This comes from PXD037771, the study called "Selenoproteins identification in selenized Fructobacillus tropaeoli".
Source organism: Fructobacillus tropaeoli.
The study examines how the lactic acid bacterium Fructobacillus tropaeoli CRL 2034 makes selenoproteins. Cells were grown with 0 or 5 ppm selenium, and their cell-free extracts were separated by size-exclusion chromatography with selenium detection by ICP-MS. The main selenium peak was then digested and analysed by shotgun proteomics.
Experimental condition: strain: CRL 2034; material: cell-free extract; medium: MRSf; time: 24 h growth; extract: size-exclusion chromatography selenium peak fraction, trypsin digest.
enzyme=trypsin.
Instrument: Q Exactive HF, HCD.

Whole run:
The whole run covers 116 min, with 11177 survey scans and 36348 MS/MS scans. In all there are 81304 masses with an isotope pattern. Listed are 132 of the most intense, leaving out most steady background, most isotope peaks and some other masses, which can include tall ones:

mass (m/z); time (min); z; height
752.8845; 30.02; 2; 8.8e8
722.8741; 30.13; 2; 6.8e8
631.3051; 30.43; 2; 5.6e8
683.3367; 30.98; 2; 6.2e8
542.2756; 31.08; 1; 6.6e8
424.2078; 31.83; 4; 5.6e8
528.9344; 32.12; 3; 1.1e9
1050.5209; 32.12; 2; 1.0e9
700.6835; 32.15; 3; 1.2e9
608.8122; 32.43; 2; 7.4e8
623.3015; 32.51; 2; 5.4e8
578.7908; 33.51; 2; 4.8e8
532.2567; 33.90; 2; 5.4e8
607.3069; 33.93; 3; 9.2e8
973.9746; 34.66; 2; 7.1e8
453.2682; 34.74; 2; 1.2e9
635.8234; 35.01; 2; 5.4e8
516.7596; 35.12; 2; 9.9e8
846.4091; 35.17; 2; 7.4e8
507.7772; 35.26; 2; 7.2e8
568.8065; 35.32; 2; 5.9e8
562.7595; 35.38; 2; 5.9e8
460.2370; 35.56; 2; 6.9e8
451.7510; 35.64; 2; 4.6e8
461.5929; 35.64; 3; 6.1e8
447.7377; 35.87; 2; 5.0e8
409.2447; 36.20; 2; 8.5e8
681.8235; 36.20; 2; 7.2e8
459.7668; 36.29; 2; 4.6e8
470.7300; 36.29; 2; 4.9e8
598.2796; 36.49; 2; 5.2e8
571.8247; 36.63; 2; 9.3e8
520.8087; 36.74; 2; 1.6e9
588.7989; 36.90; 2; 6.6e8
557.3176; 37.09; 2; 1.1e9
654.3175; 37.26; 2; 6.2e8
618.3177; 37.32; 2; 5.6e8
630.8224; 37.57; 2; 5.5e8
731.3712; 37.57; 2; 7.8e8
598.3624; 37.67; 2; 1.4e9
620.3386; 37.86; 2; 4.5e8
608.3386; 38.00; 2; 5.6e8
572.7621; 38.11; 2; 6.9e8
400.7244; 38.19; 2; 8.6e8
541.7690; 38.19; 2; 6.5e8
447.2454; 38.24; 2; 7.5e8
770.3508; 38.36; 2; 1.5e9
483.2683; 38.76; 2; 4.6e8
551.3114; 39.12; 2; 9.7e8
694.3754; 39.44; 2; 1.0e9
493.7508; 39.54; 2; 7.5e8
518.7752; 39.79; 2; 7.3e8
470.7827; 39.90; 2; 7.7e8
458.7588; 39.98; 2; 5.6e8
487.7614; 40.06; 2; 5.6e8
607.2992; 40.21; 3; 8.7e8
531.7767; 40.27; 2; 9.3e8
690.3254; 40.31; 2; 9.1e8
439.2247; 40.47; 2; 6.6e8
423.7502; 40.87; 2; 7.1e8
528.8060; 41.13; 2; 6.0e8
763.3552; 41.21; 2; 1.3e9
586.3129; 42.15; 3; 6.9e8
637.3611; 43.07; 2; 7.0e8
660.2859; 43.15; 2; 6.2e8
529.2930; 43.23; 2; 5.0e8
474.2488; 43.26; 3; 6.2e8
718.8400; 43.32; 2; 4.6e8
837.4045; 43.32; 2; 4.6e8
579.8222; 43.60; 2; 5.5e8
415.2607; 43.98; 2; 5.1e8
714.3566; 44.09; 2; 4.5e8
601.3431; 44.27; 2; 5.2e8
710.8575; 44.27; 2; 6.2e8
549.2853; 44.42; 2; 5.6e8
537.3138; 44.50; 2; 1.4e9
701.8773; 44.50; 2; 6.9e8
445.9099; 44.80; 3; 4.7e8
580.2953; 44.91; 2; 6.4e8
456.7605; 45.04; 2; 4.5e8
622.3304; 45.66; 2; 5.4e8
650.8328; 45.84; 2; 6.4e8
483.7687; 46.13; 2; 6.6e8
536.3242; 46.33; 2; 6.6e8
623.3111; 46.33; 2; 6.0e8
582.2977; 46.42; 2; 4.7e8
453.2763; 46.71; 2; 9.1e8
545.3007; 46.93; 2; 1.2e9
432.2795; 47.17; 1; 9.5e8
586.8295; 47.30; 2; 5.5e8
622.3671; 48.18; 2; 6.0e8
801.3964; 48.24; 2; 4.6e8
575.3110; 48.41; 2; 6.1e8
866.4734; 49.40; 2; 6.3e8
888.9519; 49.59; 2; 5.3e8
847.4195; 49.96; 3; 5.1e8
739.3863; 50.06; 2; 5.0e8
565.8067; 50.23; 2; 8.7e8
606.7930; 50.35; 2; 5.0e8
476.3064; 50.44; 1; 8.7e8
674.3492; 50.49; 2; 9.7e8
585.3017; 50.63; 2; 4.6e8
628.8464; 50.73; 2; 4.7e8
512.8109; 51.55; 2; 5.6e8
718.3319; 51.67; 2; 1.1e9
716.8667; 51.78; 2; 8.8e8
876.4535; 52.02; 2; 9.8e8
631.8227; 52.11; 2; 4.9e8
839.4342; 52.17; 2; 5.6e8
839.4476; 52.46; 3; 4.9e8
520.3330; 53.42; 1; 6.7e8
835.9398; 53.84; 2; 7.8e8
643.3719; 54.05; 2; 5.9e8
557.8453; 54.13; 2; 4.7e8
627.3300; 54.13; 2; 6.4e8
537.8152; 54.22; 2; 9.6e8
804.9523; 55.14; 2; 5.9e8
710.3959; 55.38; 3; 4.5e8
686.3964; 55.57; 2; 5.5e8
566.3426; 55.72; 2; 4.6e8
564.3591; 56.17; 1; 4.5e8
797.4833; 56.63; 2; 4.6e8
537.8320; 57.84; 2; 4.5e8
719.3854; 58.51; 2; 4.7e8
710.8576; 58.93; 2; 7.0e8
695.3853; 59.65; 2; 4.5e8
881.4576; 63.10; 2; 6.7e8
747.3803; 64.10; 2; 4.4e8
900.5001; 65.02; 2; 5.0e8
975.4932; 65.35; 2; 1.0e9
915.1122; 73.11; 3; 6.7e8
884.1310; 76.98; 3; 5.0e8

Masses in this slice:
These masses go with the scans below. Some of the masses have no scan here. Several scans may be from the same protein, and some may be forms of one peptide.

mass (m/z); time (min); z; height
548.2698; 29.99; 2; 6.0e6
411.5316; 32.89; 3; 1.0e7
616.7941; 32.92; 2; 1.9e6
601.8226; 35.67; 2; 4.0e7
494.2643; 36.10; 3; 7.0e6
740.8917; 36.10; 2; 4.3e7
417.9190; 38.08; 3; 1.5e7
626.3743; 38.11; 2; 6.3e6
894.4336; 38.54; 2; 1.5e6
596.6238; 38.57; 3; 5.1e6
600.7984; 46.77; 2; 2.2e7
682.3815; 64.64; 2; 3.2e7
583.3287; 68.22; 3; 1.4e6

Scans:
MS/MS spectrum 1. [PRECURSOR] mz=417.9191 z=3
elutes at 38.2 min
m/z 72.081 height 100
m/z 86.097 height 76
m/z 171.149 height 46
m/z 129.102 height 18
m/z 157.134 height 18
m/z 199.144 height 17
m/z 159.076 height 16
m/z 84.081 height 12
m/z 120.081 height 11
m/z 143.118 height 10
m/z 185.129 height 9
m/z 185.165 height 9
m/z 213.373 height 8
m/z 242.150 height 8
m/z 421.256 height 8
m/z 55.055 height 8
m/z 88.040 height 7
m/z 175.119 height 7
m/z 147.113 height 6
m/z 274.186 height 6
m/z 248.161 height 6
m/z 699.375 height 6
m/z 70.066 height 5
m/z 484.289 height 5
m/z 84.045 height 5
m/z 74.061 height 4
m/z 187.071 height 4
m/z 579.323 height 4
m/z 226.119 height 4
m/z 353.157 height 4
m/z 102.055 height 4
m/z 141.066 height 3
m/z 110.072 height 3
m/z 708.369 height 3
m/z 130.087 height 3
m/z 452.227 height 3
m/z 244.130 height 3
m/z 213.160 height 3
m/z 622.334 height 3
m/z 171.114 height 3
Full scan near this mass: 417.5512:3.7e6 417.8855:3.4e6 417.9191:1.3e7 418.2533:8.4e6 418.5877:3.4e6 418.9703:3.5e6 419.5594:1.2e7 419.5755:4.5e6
Peaks accounted for:
147.11,y1
74.06,y1^2+
248.16,y2
484.29,y4
699.38,y6
199.14,b2
129.10,y1-18
130.09,y1-17
171.15,a2
143.12,internal GL-28
157.13,internal LA-28
171.11,internal GL
185.13,internal LA
185.17,internal VL-28
213.16,internal VL
242.15,internal LAG
353.16,internal SQH
452.23,internal SQHV
72.08,immonium V
84.05,immonium Q-17
84.08,immonium K-17
86.10,immonium L/I
110.07,immonium H
Interpretation: VVLAGLSQHVTK [fairly confident]

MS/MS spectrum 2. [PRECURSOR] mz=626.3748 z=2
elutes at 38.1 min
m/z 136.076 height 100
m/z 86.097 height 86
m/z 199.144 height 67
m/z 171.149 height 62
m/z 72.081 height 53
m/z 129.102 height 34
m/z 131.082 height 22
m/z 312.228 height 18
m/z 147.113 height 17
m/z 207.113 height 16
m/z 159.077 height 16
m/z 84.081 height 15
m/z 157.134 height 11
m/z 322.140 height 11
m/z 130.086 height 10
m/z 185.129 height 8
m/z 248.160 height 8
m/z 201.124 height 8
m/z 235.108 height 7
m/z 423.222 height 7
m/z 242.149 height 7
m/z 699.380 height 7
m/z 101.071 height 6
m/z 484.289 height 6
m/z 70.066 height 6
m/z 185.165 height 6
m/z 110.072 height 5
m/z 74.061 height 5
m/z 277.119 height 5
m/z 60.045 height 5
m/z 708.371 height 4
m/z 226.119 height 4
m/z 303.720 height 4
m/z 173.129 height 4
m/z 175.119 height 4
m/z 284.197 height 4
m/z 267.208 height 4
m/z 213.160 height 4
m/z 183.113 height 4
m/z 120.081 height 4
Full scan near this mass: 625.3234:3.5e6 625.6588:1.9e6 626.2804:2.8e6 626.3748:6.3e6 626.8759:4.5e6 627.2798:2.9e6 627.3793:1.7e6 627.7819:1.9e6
The same neutral mass as scan 1, in a different charge state and at about the same time. The peaks in common include scan 1's b2, y1, y2, y4 and y6.
Peaks accounted for:
147.11,y1
248.16,y2
484.29,y4
699.38,y6
199.14,b2
312.23,b3
129.10,y1-18
130.09,y1-17
171.15,a2
157.13,internal LA-28
173.13,internal LS-28
183.11,internal LS-18
185.13,internal LA
185.17,internal VL-28
201.12,internal LS
213.16,internal VL
242.15,internal LAG
284.20,internal VLA
60.05,immonium S
72.08,immonium V
74.06,immonium T
84.08,immonium K-17
86.10,immonium L/I
101.07,immonium Q
110.07,immonium H
Interpretation: VVLAGLSQHVTK [confident]

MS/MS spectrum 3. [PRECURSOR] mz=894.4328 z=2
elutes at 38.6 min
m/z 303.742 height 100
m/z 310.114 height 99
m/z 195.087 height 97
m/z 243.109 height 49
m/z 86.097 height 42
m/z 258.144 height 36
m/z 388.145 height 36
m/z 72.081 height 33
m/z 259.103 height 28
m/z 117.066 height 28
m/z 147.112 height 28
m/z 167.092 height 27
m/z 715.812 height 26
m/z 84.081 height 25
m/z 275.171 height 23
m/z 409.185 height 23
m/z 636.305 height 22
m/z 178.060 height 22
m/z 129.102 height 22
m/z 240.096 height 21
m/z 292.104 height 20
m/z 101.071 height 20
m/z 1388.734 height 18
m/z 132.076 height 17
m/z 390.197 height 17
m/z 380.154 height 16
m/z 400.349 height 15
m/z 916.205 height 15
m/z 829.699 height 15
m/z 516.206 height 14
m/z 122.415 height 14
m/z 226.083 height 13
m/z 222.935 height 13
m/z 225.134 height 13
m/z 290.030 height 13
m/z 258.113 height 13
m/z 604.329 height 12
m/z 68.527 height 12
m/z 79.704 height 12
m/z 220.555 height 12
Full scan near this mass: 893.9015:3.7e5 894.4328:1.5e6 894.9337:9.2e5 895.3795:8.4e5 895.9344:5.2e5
Peaks accounted for:
147.11,y1
275.17,y2
390.20,y3
195.09,b2
310.11,b3
409.19,b4
636.31,b6
129.10,y1-18
258.14,y2-17
292.10,b3-18
167.09,a2
72.08,immonium V
84.08,immonium K-17
86.10,immonium L/I
101.07,immonium Q
Interpretation: GHDVNLTIYGAGAEDQK [fairly confident]

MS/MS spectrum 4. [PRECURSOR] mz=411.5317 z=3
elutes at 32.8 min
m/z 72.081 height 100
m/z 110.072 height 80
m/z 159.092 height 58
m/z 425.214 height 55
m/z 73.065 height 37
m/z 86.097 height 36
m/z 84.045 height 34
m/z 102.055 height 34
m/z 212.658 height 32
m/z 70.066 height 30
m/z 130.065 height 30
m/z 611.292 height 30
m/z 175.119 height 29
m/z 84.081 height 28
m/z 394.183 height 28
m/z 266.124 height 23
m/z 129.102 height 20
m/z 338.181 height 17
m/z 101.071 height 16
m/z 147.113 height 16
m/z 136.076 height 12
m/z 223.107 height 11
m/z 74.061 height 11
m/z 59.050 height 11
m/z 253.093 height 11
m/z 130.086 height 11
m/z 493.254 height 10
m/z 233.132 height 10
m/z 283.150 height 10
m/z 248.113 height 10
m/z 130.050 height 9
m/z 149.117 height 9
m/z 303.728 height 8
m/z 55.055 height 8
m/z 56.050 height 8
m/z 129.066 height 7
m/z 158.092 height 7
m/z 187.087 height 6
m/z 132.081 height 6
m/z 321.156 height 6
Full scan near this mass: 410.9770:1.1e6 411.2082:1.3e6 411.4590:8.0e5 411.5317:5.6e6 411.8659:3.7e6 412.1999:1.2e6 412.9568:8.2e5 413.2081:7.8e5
Peaks accounted for:
175.12,y1
338.18,y2
425.21,y3
611.29,y4
129.07,b2
266.12,b3
394.18,b4
493.25,b5
158.09,y1-17
321.16,y2-17
248.11,b3-18
101.07,a2
72.08,immonium V
84.05,immonium E-18
102.06,immonium E
110.07,immonium H
136.08,immonium Y
159.09,immonium W
Interpretation: GAHQVEWSYR [confident]

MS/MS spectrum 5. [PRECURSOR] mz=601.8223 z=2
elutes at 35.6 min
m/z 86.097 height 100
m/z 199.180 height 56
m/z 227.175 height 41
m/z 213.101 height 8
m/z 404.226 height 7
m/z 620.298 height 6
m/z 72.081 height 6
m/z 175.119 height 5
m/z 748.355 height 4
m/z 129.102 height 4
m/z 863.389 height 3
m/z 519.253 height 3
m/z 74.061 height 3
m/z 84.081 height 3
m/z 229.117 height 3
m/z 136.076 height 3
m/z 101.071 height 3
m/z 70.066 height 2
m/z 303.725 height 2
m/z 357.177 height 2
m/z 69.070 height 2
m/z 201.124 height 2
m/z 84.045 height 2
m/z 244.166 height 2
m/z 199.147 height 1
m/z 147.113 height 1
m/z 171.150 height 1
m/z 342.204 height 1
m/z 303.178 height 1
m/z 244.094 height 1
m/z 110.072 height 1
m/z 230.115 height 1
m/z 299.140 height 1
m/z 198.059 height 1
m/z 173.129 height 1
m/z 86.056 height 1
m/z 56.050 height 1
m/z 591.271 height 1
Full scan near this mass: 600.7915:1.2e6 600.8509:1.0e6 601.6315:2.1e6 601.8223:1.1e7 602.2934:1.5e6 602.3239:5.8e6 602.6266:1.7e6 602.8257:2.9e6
Peaks accounted for:
175.12,y1
303.18,y2
404.23,y3
519.25,y4
620.30,y5
748.36,y6
863.39,y7
227.18,b2
199.18,a2
201.12,internal ID-28
229.12,internal ID
230.12,internal QT
244.09,internal DQ
342.20,internal LID
357.18,internal IDQ
74.06,immonium T
84.05,immonium Q-17
86.10,immonium L/I
101.07,immonium Q
Interpretation: ILIDQTDTQR [confident]

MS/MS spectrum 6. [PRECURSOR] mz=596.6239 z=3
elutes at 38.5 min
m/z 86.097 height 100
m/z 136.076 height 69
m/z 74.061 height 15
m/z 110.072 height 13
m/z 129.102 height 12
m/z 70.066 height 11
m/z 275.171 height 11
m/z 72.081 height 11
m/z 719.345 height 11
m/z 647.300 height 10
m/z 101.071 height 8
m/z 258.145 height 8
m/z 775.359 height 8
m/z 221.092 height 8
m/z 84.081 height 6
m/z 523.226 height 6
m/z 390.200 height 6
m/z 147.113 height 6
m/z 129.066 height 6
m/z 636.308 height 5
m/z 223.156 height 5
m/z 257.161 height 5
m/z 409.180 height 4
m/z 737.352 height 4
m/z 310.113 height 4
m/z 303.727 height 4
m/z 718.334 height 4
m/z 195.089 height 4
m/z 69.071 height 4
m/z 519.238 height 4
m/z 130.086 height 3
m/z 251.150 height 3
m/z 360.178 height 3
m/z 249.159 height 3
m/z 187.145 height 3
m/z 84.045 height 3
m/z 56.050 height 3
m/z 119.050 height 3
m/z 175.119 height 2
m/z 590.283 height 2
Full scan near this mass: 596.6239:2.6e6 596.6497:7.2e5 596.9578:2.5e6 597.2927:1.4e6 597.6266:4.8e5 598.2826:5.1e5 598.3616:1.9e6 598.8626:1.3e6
Same neutral mass as scan 3, in a different charge state and at about the same time. The peaks in common include scan 3's b2, b3, b4, b6, y1, y2 and y3.
Peaks accounted for:
147.11,y1
74.06,y1^2+
275.17,y2
390.20,y3
519.24,y4
590.28,y5
647.30,y6
718.33,y7
775.36,y8
195.09,b2
310.11,b3
409.18,b4
523.23,b5
636.31,b6
737.35,b7
129.10,y1-18
130.09,y1-17
257.16,y2-18
258.15,y2-17
719.35,b7-18
360.18,b7-18^2+
129.07,internal GA
221.09,internal YG
72.08,immonium V
84.05,immonium E-18
84.08,immonium K-17
86.10,immonium L/I
101.07,immonium Q
110.07,immonium H
136.08,immonium Y
Interpretation: GHDVNLTIYGAGAEDQK [confident]

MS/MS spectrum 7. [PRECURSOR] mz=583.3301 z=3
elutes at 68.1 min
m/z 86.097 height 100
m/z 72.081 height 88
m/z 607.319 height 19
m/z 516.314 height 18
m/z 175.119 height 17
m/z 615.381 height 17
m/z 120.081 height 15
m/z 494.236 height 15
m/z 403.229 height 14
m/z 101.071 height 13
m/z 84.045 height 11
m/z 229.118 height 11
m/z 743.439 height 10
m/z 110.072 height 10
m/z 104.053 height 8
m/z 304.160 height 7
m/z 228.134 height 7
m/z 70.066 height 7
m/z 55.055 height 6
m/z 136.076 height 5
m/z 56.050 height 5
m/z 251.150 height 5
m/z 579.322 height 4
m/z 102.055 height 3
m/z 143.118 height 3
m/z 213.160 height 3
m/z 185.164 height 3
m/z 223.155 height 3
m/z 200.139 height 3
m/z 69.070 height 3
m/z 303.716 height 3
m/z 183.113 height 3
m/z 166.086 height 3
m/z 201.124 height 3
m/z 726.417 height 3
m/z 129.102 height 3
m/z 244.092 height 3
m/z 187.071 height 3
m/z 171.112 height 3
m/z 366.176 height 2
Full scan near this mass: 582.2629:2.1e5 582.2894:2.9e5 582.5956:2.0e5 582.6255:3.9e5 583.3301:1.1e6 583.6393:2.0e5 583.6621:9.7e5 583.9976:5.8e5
Peaks accounted for:
175.12,y1
304.16,y2
403.23,y3
516.31,y4
615.38,y5
743.44,y6
251.15,b2
366.18,b3
494.24,b4
607.32,b5
726.42,y6-17
223.16,a2
579.32,a5
143.12,internal AV-28
171.11,internal AV
185.16,internal VL-28
187.07,internal DA
200.14,internal VQ-28
201.12,internal ID-28
213.16,internal VL
228.13,internal VQ
229.12,internal ID
244.09,internal DQ
72.08,immonium V
84.05,immonium E-18
86.10,immonium L/I
101.07,immonium Q
102.06,immonium E
110.07,immonium H
Interpretation: HIDQIIDAVQVLVER [confident]

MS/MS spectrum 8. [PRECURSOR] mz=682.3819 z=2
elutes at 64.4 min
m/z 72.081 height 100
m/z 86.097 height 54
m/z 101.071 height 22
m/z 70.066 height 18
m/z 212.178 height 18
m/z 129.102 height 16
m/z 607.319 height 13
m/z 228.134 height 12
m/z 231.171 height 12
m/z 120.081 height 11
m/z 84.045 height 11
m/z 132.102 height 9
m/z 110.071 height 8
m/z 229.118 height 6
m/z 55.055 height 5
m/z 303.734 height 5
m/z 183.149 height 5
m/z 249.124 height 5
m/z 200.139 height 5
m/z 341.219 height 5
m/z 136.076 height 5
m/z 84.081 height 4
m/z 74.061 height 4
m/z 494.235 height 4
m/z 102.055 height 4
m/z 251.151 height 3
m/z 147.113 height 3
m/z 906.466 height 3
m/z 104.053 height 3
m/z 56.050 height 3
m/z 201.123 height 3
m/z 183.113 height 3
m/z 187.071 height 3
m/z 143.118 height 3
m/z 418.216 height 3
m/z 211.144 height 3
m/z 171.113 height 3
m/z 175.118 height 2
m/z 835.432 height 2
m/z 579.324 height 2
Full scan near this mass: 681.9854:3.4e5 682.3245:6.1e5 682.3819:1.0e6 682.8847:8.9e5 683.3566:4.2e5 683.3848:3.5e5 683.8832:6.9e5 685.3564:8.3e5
Compared with scan 7, the neutral mass is about 384.22 Da lighter. Recurring here: that scan's b2, b4 and b5.
Peaks accounted for:
132.10,y1
231.17,y2
251.15,b2
494.24,b4
607.32,b5
835.43,b7
418.22,b7^2+
906.47,b8
341.22,y3-18
579.32,a5
143.12,internal AV-28
171.11,internal AV
187.07,internal DA
200.14,internal VQ-28
201.12,internal ID-28
228.13,internal VQ
229.12,internal ID
72.08,immonium V
84.05,immonium Q-17
86.10,immonium L/I
101.07,immonium Q
110.07,immonium H
Interpretation: HIDQIIDAVQVL [confident]

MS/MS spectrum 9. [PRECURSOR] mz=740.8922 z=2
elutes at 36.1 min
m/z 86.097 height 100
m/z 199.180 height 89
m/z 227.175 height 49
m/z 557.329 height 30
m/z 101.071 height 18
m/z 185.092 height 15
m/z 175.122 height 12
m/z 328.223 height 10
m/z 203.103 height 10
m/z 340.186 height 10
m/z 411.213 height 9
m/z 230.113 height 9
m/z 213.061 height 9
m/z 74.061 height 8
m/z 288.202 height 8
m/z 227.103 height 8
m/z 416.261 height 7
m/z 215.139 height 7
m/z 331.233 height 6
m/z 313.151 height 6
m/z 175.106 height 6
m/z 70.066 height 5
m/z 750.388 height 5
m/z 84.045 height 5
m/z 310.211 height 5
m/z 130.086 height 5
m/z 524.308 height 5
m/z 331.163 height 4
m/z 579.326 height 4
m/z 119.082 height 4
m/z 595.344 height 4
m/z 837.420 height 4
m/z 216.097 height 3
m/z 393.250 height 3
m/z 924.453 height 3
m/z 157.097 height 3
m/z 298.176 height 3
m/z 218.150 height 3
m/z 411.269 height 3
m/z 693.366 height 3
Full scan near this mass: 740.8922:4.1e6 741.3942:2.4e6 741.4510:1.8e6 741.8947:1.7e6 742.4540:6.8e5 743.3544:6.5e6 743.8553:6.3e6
Peaks accounted for:
175.12,y1
288.20,y2
416.26,y3
579.33,y4
693.37,y5
750.39,y6
837.42,y7
924.45,y8
227.18,b2
328.22,b3
557.33,b5
310.21,b3-18
199.18,a2
175.11,internal TT-28
185.09,internal TT-18
203.10,internal TT
215.14,internal IT
216.10,internal QS
230.11,internal TQ
313.15,internal TTQ-18
331.16,internal TTQ
74.06,immonium T
84.05,immonium Q-17
86.10,immonium L/I
101.07,immonium Q
Interpretation: IITTQSSGNYQIR [confident]

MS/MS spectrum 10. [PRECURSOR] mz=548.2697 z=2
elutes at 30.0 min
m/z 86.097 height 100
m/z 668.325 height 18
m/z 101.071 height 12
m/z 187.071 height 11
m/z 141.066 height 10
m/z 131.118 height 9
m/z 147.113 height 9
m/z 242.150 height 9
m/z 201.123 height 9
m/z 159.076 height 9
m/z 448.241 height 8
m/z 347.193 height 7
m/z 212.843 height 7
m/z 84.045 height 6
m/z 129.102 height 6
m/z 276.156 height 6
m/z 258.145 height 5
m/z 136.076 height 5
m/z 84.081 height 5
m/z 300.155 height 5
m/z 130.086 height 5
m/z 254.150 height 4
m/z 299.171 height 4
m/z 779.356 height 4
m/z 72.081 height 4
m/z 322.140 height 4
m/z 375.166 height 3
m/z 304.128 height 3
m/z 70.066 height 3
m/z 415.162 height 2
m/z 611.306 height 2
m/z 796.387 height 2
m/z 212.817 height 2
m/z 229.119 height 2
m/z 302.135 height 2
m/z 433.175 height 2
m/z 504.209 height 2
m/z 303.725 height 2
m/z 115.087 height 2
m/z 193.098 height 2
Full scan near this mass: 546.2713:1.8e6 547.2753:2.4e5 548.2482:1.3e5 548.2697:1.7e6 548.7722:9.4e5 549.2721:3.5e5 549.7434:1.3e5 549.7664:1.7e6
Peaks accounted for:
147.11,y1
276.16,y2
347.19,y3
448.24,y4
611.31,y5
668.33,y6
796.39,y7
187.07,b2
300.16,b3
129.10,y1-18
130.09,y1-17
258.15,y2-18
779.36,y7-17
159.08,a2
201.12,internal DL-28
229.12,internal DL
242.15,internal LQ
299.17,internal LQG
302.14,internal TAE
304.13,internal GYT-18
322.14,internal GYT
84.05,immonium E-18
84.08,immonium K-17
86.10,immonium L/I
101.07,immonium Q
136.08,immonium Y
Interpretation: ADLQGYTAEK [confident]

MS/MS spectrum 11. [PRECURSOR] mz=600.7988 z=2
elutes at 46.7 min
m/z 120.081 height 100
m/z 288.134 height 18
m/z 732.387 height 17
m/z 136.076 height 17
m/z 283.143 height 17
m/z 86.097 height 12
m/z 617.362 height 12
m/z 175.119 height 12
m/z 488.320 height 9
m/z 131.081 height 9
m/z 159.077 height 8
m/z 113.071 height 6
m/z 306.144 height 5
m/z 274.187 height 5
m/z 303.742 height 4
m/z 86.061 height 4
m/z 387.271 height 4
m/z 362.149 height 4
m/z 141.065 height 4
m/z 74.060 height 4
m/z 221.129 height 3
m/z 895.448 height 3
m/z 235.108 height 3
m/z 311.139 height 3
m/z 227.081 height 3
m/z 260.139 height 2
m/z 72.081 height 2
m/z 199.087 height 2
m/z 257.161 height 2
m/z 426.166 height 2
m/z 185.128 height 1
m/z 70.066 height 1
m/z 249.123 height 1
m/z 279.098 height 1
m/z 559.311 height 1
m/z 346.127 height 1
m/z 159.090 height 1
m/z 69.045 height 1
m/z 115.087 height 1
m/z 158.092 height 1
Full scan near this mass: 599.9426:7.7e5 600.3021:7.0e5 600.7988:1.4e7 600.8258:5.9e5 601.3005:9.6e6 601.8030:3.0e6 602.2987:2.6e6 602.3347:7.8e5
Peaks accounted for:
175.12,y1
274.19,y2
387.27,y3
488.32,y4
617.36,y5
732.39,y6
895.45,y7
159.08,b2
306.14,b3
158.09,y1-17
257.16,y2-17
141.07,b2-18
288.13,b3-18
131.08,a2
221.13,internal TF-28
249.12,internal TF
279.10,internal YD
283.14,internal FY-28
311.14,internal FY
426.17,internal FYD
72.08,immonium V
74.06,immonium T
86.10,immonium L/I
120.08,immonium F
136.08,immonium Y
Interpretation: GTFYDETLVR [confident]

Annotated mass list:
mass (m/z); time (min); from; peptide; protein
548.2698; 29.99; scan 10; ADLQGYTAEK; Glycosyltransferase involved in cell wall bisynthesis (RfaB) (A0ABN9YKS3)
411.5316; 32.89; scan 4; GAHQVEWSYR; Glycosyltransferase involved in cell wall bisynthesis (RfaB) (A0ABN9YKS3)
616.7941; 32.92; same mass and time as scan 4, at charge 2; GAHQVEWSYR; Glycosyltransferase involved in cell wall bisynthesis (RfaB) (A0ABN9YKS3)
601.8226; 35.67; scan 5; ILIDQTDTQR; Glycosyltransferase involved in cell wall bisynthesis (RfaB) (A0ABN9YKS3)
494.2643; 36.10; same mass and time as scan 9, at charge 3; IITTQSSGNYQIR; Glycosyltransferase involved in cell wall bisynthesis (RfaB) (A0ABN9YKS3)
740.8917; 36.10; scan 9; IITTQSSGNYQIR; Glycosyltransferase involved in cell wall bisynthesis (RfaB) (A0ABN9YKS3)
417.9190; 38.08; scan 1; VVLAGLSQHVTK; Glycosyltransferase involved in cell wall bisynthesis (RfaB) (A0ABN9YKS3)
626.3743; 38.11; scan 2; VVLAGLSQHVTK; Glycosyltransferase involved in cell wall bisynthesis (RfaB) (A0ABN9YKS3)
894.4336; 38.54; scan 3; GHDVNLTIYGAGAEDQK; Glycosyltransferase involved in cell wall bisynthesis (RfaB) (A0ABN9YKS3)
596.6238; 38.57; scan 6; GHDVNLTIYGAGAEDQK; Glycosyltransferase involved in cell wall bisynthesis (RfaB) (A0ABN9YKS3)
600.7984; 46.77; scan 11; GTFYDETLVR; Glycosyltransferase involved in cell wall bisynthesis (RfaB) (A0ABN9YKS3)
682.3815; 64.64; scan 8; HIDQIIDAVQVL; Glycosyltransferase involved in cell wall bisynthesis (RfaB) (A0ABN9YKS3)
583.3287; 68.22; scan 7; HIDQIIDAVQVLVER; Glycosyltransferase involved in cell wall bisynthesis (RfaB) (A0ABN9YKS3)

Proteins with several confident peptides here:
- Scans 1, 2, 3, 4, 5, 6, 7, 8, 9, 10 and 11: 9 peptides of Glycosyltransferase involved in cell wall bisynthesis (RfaB) (R53137_KAKDMLNK_00289, A0ABN9YKS3). These scans cover residues 91-113, 139-148, 199-208, 267-276, 316-347 and 361-372 of its 483 residues.